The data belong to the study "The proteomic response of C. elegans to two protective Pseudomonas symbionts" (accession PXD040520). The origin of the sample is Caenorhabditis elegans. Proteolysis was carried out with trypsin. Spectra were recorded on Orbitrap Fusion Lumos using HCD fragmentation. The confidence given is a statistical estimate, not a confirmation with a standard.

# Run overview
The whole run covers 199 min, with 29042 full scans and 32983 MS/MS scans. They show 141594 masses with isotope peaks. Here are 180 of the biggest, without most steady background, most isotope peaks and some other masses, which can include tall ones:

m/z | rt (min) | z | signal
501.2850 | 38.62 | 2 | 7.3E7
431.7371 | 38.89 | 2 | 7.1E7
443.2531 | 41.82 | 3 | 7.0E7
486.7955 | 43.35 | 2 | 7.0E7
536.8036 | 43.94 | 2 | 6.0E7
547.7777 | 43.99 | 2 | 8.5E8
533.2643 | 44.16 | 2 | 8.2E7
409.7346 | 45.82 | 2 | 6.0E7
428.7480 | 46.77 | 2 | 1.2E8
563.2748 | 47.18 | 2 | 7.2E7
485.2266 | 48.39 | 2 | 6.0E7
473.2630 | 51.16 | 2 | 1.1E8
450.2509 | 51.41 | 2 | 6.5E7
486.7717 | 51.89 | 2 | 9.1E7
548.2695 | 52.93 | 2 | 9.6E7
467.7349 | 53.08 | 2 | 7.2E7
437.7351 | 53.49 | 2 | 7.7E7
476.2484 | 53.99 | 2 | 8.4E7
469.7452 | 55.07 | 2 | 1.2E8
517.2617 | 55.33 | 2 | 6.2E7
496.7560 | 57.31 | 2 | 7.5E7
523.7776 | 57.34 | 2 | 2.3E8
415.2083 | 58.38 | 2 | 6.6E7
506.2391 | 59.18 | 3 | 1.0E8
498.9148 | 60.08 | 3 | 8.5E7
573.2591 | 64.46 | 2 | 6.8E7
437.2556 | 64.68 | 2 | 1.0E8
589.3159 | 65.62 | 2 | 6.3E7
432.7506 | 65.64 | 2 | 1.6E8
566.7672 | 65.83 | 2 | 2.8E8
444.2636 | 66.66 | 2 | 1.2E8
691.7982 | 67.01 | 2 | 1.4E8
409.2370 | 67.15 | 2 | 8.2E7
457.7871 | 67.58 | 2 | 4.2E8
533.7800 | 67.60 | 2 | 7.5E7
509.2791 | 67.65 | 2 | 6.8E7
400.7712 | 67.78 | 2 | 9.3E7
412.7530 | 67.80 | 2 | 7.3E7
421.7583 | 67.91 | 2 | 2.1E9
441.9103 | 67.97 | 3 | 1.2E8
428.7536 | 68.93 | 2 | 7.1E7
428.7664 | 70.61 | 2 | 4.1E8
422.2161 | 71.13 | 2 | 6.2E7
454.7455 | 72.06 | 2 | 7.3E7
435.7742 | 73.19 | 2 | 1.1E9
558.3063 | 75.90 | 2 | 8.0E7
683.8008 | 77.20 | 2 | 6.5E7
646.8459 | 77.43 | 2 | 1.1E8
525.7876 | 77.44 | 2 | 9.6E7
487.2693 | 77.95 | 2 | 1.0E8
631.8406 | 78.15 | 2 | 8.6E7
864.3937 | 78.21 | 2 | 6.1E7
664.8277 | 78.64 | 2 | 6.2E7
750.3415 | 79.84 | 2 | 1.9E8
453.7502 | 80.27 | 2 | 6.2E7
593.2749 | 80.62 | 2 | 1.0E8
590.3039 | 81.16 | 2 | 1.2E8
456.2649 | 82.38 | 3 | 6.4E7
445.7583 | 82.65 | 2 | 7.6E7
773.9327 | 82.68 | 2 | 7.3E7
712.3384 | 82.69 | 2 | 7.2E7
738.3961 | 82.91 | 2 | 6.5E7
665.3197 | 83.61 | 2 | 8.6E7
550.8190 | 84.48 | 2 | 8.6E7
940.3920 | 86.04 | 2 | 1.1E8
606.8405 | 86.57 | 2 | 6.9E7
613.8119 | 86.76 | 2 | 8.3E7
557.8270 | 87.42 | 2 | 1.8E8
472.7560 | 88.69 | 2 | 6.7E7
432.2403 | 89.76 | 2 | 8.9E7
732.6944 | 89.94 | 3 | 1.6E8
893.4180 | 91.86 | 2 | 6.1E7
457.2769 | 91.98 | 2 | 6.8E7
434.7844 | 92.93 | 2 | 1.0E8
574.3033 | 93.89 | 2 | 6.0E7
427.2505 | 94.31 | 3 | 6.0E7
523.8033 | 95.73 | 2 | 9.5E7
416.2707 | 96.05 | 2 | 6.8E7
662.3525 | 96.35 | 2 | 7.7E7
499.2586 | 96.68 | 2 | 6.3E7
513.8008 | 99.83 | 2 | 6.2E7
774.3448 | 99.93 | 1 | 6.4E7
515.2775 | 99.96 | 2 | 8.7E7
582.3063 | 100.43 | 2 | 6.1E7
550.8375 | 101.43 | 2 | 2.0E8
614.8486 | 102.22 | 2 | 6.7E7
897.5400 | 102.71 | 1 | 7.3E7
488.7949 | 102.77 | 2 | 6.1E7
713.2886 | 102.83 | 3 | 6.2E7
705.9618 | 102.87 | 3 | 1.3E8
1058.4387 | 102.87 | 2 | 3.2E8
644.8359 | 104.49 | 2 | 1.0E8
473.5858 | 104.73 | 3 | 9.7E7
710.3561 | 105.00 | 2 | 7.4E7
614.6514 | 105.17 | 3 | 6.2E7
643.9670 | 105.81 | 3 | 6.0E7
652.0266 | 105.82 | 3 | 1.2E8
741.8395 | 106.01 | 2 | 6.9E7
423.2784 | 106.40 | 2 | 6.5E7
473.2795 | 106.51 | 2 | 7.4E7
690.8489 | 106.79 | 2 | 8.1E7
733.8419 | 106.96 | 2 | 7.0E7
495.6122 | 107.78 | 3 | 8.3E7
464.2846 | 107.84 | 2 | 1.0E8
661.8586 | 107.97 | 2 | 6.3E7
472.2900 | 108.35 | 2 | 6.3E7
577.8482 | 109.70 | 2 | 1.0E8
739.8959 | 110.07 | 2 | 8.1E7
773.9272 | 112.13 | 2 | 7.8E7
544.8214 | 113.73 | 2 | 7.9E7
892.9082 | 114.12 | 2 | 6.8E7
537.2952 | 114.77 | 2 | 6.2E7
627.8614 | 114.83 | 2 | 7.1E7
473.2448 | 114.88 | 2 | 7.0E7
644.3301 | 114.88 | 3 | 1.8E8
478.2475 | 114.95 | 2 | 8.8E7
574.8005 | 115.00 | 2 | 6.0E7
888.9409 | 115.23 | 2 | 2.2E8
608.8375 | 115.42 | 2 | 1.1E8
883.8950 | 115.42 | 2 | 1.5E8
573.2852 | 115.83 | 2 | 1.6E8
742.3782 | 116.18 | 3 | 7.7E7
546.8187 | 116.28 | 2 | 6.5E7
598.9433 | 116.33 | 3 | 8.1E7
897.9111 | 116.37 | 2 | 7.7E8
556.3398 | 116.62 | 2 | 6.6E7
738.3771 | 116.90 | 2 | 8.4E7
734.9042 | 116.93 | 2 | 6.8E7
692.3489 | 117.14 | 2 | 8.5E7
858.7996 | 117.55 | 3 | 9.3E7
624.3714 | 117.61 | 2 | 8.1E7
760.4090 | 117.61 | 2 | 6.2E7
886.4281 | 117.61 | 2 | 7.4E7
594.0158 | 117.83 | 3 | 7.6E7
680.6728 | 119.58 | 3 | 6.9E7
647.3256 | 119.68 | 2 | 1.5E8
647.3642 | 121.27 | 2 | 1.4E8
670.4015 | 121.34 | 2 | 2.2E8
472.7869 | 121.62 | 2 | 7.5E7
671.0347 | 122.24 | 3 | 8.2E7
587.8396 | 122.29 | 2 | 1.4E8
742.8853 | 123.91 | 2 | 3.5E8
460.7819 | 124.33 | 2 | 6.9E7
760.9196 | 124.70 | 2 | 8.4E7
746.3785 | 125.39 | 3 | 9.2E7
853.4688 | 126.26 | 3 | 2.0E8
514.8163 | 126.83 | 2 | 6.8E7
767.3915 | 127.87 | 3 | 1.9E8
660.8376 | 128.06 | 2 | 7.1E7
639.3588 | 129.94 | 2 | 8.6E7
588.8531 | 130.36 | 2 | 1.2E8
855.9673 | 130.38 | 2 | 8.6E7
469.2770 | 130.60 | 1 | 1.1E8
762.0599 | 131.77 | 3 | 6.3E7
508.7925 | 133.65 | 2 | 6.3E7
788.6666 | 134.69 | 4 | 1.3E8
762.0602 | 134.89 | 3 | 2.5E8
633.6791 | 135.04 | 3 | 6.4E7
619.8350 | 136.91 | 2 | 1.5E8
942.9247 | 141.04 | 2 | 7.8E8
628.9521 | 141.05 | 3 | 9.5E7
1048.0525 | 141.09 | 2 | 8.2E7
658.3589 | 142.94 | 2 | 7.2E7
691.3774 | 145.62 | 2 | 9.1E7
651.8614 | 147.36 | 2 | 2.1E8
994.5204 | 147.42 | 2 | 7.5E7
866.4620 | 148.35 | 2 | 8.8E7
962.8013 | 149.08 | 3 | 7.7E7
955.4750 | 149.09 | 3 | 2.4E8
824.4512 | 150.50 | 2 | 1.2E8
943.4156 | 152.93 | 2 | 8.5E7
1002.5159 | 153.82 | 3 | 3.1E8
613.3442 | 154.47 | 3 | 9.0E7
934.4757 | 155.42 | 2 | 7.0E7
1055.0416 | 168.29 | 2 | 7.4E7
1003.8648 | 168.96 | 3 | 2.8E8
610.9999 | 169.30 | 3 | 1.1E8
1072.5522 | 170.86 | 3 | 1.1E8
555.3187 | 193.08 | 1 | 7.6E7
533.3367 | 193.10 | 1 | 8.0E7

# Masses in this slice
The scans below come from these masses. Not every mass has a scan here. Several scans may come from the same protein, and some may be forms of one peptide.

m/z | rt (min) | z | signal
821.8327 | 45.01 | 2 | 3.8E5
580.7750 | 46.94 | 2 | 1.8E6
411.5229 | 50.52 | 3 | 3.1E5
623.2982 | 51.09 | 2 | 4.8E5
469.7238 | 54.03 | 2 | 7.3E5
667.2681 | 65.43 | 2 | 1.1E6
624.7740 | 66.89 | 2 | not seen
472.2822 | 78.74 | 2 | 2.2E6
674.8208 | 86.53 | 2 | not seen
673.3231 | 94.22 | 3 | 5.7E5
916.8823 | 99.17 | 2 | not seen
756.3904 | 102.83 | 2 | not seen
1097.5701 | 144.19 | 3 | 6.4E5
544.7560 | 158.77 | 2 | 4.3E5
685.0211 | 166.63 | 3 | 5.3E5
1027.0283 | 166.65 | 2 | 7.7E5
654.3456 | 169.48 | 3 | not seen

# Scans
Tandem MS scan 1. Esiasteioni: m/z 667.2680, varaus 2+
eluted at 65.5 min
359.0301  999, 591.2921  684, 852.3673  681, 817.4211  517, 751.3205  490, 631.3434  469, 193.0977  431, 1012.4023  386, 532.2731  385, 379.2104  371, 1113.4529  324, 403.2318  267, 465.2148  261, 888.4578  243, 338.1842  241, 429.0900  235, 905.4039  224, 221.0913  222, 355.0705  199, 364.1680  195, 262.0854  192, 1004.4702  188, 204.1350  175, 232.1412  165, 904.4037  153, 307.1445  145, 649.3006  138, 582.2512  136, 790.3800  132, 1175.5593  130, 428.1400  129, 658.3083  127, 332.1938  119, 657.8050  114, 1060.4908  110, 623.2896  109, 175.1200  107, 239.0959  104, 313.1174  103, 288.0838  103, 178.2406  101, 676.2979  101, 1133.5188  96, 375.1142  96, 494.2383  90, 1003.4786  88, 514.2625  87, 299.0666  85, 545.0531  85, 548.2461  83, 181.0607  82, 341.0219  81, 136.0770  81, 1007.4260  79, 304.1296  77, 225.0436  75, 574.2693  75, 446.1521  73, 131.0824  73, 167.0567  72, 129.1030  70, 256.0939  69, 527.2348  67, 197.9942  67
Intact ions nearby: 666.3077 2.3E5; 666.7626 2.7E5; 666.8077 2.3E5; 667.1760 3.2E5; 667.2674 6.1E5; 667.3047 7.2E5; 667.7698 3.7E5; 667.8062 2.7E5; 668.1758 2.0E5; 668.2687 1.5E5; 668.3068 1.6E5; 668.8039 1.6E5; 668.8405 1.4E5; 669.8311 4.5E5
Peptide: GYTC[+57.0215]TC[+57.0215]PDGFR
Certainty: 99%
Source protein: Transmembrane matrix receptor MUP-4 (mup-4, Q21281)
Fragment assignments: 136.0770 is imm(Y) | 175.1200 is y(1) | 193.0977 is a(2) | 221.0913 is b(2) | 304.1296 is b(3)-H2O | 379.2104 is y(3) | 494.2383 is y(4) | 574.2693 is y(5)-NH3 | 591.2921 is y(5) | 751.3205 is y(6) | 852.3673 is y(7) | 1012.4023 is y(8) | 1113.4529 is y(9)

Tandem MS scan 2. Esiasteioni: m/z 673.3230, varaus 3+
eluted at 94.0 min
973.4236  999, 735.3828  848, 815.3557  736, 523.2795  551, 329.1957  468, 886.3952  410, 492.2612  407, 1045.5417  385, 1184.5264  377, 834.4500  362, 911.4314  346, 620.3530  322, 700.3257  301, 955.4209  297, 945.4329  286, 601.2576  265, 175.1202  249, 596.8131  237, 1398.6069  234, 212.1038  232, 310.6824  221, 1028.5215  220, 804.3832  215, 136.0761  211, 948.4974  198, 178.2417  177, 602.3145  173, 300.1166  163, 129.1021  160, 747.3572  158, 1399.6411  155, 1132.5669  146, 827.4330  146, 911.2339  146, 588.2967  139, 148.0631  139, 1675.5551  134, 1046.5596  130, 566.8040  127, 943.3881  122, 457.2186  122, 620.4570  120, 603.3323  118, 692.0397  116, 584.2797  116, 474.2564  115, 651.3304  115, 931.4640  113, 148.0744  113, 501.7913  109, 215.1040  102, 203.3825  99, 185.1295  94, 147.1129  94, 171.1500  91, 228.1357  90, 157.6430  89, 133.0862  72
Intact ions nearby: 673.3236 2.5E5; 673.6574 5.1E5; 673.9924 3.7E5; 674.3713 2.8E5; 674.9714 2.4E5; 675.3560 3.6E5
Peptide: C[+39.9949]RPGFVDASPNVDKYPGR
Certainty: 75%
Source protein: Transmembrane matrix receptor MUP-4 (mup-4, Q21281), if the peptide is right
Fragment assignments: 136.0761 is imm(Y) | 175.1202 is y(1) | 212.1038 is internal PN | 215.1040 is internal VD | 300.1166 is b(2) | 310.6824 is y(5)++ | 329.1957 is y(3) | 492.2612 is y(4) | 523.2795 is y(9)++ | 566.8040 is y(10)++ | 601.2576 is b(5) | 602.3145 is y(11)++ | 603.3323 is y(5)-NH3 | 620.3530 is y(5) | 700.3257 is b(6) | 735.3828 is y(6) | 815.3557 is b(7) | 834.4500 is y(7) | 886.3952 is b(8) | 931.4640 is y(8)-NH3 | 945.4329 is a(9) | 948.4974 is y(8) | 955.4209 is b(9)-H2O | 973.4236 is b(9) | 1028.5215 is y(9)-NH3 | 1045.5417 is y(9) | 1132.5669 is y(10) | 1184.5264 is b(11) | 1398.6069 is b(13)

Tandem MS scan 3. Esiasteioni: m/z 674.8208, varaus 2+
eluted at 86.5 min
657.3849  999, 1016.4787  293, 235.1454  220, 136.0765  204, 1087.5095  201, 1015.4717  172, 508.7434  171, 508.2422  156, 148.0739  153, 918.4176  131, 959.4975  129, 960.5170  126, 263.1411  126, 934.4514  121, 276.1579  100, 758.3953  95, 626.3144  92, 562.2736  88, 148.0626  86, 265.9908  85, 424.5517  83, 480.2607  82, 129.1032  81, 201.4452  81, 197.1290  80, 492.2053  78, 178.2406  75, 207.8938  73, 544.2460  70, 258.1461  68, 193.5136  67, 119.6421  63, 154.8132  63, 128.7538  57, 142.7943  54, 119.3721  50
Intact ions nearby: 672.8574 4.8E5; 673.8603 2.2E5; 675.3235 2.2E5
Peptide: YVAPC[+57.0215]YAYVSR
Certainty: 99%
Source protein: Bromo domain-containing protein (pbrm-1, G5EEY5)
Fragment assignments: 136.0765 is imm(Y) | 235.1454 is a(2) | 263.1411 is b(2) | 508.2422 is y(8)++ | 508.7434 is y(8)++ isotope | 758.3953 is y(6) | 918.4176 is y(7) | 1015.4717 is y(8) | 1087.5095 is b(9)

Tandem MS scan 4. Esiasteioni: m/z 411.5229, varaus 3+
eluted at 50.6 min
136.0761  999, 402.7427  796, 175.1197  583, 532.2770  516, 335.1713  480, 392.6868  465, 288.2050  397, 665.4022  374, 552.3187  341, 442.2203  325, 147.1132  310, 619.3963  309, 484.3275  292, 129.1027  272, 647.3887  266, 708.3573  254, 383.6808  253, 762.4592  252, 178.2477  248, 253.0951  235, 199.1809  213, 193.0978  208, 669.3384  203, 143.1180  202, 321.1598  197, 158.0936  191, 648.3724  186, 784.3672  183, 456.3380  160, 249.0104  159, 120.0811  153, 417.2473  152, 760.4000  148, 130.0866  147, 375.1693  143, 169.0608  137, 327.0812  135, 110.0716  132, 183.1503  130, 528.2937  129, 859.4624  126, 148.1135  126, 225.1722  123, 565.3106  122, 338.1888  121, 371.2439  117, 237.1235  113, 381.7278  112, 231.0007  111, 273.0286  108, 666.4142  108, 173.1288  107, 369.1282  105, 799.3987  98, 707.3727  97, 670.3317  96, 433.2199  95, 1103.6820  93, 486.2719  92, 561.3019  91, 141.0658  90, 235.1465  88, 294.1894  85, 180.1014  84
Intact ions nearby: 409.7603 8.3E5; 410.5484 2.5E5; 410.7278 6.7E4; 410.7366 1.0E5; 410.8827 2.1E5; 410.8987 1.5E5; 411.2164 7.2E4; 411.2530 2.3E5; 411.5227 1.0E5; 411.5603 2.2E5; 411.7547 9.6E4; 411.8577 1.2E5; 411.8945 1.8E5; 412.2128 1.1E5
Peptide: EGYVDHDELR
Certainty: 99%
Source protein: Transmembrane matrix receptor MUP-4 (mup-4, Q21281)
Fragment assignments: 110.0716 is imm(H) | 136.0761 is imm(Y) | 158.0936 is y(1)-NH3 | 169.0608 is b(2)-H2O | 175.1197 is y(1) | 288.2050 is y(2) | 335.1713 is y(5)++ | 383.6808 is y(6)-H2O++ | 392.6868 is y(6)++ | 417.2473 is y(3) | 433.2199 is y(7)-H2O++ | 442.2203 is y(7)++ | 532.2770 is y(4) | 669.3384 is y(5) | 784.3672 is y(6)

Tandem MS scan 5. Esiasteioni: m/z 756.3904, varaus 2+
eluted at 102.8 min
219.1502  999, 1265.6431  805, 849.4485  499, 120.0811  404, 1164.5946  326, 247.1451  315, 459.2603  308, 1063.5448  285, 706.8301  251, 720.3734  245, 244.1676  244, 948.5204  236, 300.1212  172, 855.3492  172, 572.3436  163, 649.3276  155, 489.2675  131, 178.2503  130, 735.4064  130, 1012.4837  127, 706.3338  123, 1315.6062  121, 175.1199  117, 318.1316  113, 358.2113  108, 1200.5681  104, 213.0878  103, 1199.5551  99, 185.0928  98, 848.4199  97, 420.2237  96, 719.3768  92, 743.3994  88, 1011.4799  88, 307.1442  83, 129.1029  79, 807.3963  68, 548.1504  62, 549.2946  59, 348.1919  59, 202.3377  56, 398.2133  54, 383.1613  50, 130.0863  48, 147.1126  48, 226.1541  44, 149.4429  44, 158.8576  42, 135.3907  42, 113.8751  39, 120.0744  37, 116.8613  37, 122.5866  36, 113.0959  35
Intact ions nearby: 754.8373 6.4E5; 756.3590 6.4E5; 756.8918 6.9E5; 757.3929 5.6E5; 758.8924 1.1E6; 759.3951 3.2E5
Peptide: FVTTDVNYITNPK
Certainty: 99%
Source protein: Transmembrane matrix receptor MUP-4 (mup-4, Q21281)
Fragment assignments: 120.0811 is imm(F) | 129.1029 is y(1)-H2O | 130.0863 is y(1)-NH3 | 147.1126 is y(1) | 219.1502 is a(2) | 226.1541 is y(2)-H2O | 244.1676 is y(2) | 247.1451 is b(2) | 300.1212 is internal TTD-H2O | 318.1316 is internal TTD | 348.1919 is b(3) | 358.2113 is y(3) | 459.2603 is y(4) | 572.3436 is y(5) | 735.4064 is y(6) | 849.4485 is y(7) | 948.5204 is y(8) | 1063.5448 is y(9) | 1164.5946 is y(10) | 1265.6431 is y(11)

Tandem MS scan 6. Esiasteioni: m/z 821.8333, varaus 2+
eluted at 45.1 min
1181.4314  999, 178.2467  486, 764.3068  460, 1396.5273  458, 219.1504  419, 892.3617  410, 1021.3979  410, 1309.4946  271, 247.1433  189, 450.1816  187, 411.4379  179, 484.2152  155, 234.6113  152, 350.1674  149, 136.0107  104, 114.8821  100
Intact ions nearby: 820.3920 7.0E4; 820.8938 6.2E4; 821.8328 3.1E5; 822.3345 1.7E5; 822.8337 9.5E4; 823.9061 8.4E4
Peptide: VFSQC[+57.0215]EQANEC[+57.0215]DR
Certainty: 99%
Source protein: Transmembrane matrix receptor MUP-4 (mup-4, Q21281)
Fragment assignments: 219.1504 is a(2) | 247.1433 is b(2) | 450.1816 is y(3) | 764.3068 is y(6) | 892.3617 is y(7) | 1021.3979 is y(8) | 1181.4314 is y(9) | 1309.4946 is y(10) | 1396.5273 is y(11)

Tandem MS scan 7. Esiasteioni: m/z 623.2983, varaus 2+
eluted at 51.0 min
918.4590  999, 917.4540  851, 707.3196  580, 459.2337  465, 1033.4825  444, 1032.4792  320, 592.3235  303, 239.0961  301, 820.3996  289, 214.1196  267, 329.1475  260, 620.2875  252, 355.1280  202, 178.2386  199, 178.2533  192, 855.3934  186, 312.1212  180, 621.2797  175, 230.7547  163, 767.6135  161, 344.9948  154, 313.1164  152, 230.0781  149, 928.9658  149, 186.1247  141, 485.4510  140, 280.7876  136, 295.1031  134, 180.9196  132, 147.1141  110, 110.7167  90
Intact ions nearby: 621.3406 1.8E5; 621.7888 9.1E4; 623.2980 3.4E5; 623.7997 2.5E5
Peptide: VNDPLSC[+57.0215]NQAK
Certainty: 99%
Source protein: Transmembrane matrix receptor MUP-4 (mup-4, Q21281)
Fragment assignments: 147.1141 is y(1) | 186.1247 is a(2) | 214.1196 is b(2) | 230.0781 is internal ND | 312.1212 is b(3)-NH3 | 329.1475 is b(3) | 459.2337 is y(8)++ | 620.2875 is y(5) | 707.3196 is y(6) | 820.3996 is y(7) | 917.4540 is y(8) | 1032.4792 is y(9)

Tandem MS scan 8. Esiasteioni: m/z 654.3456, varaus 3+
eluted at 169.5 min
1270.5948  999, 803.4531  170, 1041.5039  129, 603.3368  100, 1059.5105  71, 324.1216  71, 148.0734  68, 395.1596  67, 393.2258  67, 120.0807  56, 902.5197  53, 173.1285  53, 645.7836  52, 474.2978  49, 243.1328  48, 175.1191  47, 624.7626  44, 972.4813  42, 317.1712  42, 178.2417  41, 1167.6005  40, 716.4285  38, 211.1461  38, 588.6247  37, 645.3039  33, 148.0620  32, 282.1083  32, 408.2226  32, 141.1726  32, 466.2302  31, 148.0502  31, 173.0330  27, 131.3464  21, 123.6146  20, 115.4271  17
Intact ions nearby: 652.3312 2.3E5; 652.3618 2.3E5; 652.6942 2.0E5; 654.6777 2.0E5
Peptide: [-17.0265]-QDPAVLHDLSVSLEDVLK
Certainty: 90%
Source protein: DnaJ homolog subfamily B member 13 (dnj-13, Q20774)
Fragment assignments: 324.1216 is b(3) | 393.2258 is y(7)-H2O++ | 395.1596 is b(4) | 474.2978 is y(4) | 603.3368 is y(5) | 716.4285 is y(6) | 803.4531 is y(7) | 902.5197 is y(8) | 972.4813 is b(9) | 1041.5039 is b(10)-H2O | 1059.5105 is b(10)

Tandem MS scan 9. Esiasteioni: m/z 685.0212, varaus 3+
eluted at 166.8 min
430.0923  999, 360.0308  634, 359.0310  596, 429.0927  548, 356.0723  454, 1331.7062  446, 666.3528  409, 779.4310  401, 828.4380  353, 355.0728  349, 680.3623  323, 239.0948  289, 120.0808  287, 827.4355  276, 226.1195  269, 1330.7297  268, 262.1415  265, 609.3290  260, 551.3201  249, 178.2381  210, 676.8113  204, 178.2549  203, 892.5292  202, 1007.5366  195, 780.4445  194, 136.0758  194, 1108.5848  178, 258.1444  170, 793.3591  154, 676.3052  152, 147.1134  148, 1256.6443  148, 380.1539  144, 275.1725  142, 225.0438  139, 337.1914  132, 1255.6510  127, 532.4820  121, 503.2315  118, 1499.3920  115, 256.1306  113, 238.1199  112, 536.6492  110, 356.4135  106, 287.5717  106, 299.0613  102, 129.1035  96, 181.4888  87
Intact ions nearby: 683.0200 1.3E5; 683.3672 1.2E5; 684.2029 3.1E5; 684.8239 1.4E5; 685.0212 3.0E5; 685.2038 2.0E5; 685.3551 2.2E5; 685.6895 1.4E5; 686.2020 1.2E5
Peptide: GSVAEPASVFTDLIDYIQK
Certainty: 99%
Source protein: Transmembrane matrix receptor MUP-4 (mup-4, Q21281)
Fragment assignments: 120.0808 is imm(F) | 129.1035 is y(1)-H2O | 136.0758 is imm(Y) | 147.1134 is y(1) | 226.1195 is b(3)-H2O | 238.1199 is internal PAS-H2O | 256.1306 is internal PAS | 258.1444 is y(2)-NH3 | 275.1725 is y(2) | 551.3201 is y(4) | 666.3528 is y(5) | 779.4310 is y(6) | 892.5292 is y(7) | 1007.5366 is y(8) | 1108.5848 is y(9) | 1255.6510 is y(10) | 1256.6443 is y(10) isotope

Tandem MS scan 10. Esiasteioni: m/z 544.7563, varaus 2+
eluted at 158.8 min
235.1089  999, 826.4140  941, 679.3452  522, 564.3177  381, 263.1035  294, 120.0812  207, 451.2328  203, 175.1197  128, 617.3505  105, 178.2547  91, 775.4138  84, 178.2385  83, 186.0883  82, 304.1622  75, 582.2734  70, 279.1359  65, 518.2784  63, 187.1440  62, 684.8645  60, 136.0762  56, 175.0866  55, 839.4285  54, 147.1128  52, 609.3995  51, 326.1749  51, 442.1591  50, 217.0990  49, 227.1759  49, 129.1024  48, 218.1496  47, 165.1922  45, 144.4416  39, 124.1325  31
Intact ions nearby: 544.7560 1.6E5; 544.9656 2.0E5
Peptide: DFFDLFER
Certainty: 99%
Source protein: Bromo domain-containing protein (pbrm-1, G5EEY5)
Fragment assignments: 120.0812 is imm(F) | 175.1197 is y(1) | 235.1089 is a(2) | 263.1035 is b(2) | 304.1622 is y(2) | 451.2328 is y(3) | 564.3177 is y(4) | 679.3452 is y(5) | 826.4140 is y(6)

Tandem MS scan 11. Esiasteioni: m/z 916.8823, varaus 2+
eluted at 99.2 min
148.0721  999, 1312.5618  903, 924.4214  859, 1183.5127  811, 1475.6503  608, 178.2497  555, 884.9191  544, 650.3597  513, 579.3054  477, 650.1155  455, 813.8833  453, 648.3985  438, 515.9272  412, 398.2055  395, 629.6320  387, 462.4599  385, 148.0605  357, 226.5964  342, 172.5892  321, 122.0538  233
Peptide: GANDYEC[+57.0215]VC[+57.0215]NAGFIDK
Certainty: 90%
Source protein: Transmembrane matrix receptor MUP-4 (mup-4, Q21281)
Fragment assignments: 579.3054 is y(5) | 650.3597 is y(6) | 924.4214 is y(8) | 1183.5127 is y(10) | 1312.5618 is y(11) | 1475.6503 is y(12)

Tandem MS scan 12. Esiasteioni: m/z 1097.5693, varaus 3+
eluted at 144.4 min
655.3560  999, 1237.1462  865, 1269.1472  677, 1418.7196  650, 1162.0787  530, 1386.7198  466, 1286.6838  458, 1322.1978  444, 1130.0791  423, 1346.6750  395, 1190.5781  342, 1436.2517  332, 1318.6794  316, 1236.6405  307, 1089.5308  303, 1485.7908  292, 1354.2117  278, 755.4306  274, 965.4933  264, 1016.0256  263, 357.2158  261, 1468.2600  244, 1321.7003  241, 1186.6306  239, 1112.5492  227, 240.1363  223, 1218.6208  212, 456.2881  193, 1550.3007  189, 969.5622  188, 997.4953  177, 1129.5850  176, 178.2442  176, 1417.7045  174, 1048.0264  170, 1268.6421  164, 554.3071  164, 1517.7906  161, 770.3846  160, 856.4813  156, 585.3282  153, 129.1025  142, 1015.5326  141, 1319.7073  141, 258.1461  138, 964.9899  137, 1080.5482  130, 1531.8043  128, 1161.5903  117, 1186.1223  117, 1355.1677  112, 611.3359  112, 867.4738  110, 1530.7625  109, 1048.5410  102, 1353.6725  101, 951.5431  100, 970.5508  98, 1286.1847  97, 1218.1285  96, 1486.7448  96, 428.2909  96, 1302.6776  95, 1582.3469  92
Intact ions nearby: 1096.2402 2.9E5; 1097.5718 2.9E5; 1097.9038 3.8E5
Peptide: no reliable match

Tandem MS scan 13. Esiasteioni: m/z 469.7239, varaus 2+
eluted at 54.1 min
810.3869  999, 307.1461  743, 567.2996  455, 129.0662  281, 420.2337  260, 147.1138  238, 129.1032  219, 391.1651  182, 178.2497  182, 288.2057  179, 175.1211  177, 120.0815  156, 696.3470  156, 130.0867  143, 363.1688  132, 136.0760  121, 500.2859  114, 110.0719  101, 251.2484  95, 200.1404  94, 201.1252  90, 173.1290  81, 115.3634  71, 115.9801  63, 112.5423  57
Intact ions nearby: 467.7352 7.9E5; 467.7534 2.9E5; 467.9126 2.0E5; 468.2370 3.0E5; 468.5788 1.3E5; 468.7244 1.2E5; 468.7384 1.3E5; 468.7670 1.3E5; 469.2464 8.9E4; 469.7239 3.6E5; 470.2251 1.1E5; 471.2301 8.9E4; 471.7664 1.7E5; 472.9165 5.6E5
Peptide: GAGGEFIC[+57.0215]K
Certainty: 99%
Source protein: Transmembrane matrix receptor MUP-4 (mup-4, Q21281)
Fragment assignments: 120.0815 is imm(F) | 129.0662 is b(2) | 129.1032 is y(1)-H2O | 130.0867 is y(1)-NH3 | 147.1138 is y(1) | 307.1461 is y(2) | 391.1651 is internal GGEF | 420.2337 is y(3) | 567.2996 is y(4) | 696.3470 is y(5) | 810.3869 is y(7)

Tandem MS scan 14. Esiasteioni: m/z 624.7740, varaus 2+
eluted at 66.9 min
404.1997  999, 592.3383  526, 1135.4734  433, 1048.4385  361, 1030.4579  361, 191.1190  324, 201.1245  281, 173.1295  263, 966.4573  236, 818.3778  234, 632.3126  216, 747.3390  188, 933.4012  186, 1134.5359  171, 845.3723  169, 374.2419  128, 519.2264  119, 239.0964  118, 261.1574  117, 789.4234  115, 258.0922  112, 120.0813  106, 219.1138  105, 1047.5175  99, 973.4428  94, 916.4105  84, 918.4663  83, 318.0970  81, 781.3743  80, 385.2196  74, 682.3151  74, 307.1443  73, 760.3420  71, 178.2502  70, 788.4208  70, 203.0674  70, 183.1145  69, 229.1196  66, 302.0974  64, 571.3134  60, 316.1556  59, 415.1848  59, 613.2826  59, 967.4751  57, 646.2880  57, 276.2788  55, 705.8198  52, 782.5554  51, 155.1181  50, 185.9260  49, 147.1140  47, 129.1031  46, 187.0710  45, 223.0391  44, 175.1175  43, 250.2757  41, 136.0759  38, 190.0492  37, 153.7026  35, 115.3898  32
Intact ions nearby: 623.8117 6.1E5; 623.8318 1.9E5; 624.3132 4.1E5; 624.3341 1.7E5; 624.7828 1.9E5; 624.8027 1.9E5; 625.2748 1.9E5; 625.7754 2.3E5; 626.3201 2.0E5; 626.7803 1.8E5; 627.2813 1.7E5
Peptide: LSDDADLDPC[+57.0215]K
Certainty: 99%
Source protein: Transmembrane matrix receptor MUP-4 (mup-4, Q21281)
Fragment assignments: 129.1031 is y(1)-H2O | 147.1140 is y(1) | 173.1295 is a(2) | 183.1145 is b(2)-H2O | 187.0710 is internal DA | 201.1245 is b(2) | 203.0674 is internal SD | 229.1196 is internal DL | 258.0922 is internal PC[+57.0215] | 307.1443 is y(2) | 316.1556 is b(3) | 318.0970 is internal SDD | 404.1997 is y(3) | 415.1848 is internal DADL | 519.2264 is y(4) | 632.3126 is y(5) | 747.3390 is y(6) | 818.3778 is y(7) | 933.4012 is y(8) | 1048.4385 is y(9) | 1135.4734 is y(10)

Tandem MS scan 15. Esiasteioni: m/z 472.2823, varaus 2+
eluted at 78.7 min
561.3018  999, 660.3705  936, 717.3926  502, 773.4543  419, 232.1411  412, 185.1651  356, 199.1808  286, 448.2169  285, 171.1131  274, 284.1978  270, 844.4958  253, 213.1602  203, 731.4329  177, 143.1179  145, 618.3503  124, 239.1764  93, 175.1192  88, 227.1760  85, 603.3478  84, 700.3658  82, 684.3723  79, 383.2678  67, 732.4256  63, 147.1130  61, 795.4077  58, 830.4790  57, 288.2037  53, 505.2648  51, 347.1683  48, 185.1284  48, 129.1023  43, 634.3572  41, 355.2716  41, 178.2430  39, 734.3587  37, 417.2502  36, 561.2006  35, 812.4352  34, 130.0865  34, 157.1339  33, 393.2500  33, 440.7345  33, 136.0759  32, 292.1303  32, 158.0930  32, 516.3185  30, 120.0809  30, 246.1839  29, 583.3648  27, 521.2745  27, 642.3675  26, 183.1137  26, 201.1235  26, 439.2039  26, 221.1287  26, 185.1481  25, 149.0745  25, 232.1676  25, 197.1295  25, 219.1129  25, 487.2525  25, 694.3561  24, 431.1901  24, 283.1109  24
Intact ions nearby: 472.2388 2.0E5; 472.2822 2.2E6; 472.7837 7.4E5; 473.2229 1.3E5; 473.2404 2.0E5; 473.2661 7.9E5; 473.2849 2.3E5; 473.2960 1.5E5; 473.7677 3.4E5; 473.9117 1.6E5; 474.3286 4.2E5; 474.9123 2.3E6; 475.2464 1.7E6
Peptide: VAIVITDGR
Certainty: 99%
Source protein: Transmembrane matrix receptor MUP-4 (mup-4, Q21281)
Fragment assignments: 143.1179 is a(2) | 157.1339 is internal AI-CO | 158.0930 is y(1)-NH3 | 171.1131 is b(2) | 175.1192 is y(1) | 185.1284 is internal AI | 185.1651 is internal IV-CO | 213.1602 is internal IV | 232.1411 is y(2) | 284.1978 is b(3) | 347.1683 is y(3) | 355.2716 is a(4) | 383.2678 is b(4) | 431.1901 is y(4)-NH3 | 448.2169 is y(4) | 561.3018 is y(5) | 660.3705 is y(6) | 773.4543 is y(7) | 844.4958 is y(8)

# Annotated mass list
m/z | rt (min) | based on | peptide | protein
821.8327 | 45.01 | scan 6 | VFSQC[+57.0215]EQANEC[+57.0215]DR | mup-4
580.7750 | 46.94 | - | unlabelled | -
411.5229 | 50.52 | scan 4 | EGYVDHDELR | mup-4
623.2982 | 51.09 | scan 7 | VNDPLSC[+57.0215]NQAK | mup-4
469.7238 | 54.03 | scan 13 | GAGGEFIC[+57.0215]K | mup-4
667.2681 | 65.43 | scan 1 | GYTC[+57.0215]TC[+57.0215]PDGFR | mup-4
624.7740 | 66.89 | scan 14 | LSDDADLDPC[+57.0215]K | mup-4
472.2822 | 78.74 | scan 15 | VAIVITDGR | mup-4
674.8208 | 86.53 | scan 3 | YVAPC[+57.0215]YAYVSR | pbrm-1
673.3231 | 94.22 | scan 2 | C[+39.9949]RPGFVDASPNVDKYPGR (uncertain) | mup-4, if the peptide is right
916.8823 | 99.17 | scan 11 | GANDYEC[+57.0215]VC[+57.0215]NAGFIDK | mup-4
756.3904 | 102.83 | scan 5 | FVTTDVNYITNPK | mup-4
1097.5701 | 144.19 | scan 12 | unlabelled | -
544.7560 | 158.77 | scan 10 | DFFDLFER | pbrm-1
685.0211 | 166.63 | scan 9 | GSVAEPASVFTDLIDYIQK | mup-4
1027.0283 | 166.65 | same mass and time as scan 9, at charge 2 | GSVAEPASVFTDLIDYIQK | mup-4
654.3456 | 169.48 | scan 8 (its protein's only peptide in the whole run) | [-17.0265]-QDPAVLHDLSVSLEDVLK | dnj-13 (rests on one peptide)

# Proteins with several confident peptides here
- Scans 1, 4, 5, 6, 7, 9, 11, 13, 14 and 15: 10 peptides of Transmembrane matrix receptor MUP-4 (mup-4, Q21281). These scans cover residues 32-42, 278-290, 544-552, 749-757, 950-959, 989-1004, 1378-1390, 1439-1449, 1584-1602 and 1643-1653 of its 2104 residues. Scan 2 may belong here too.
- Scans 3 and 10: 2 peptides of Bromo domain-containing protein (pbrm-1, G5EEY5). These scans cover residues 897-904 and 996-1006 of its 1883 residues.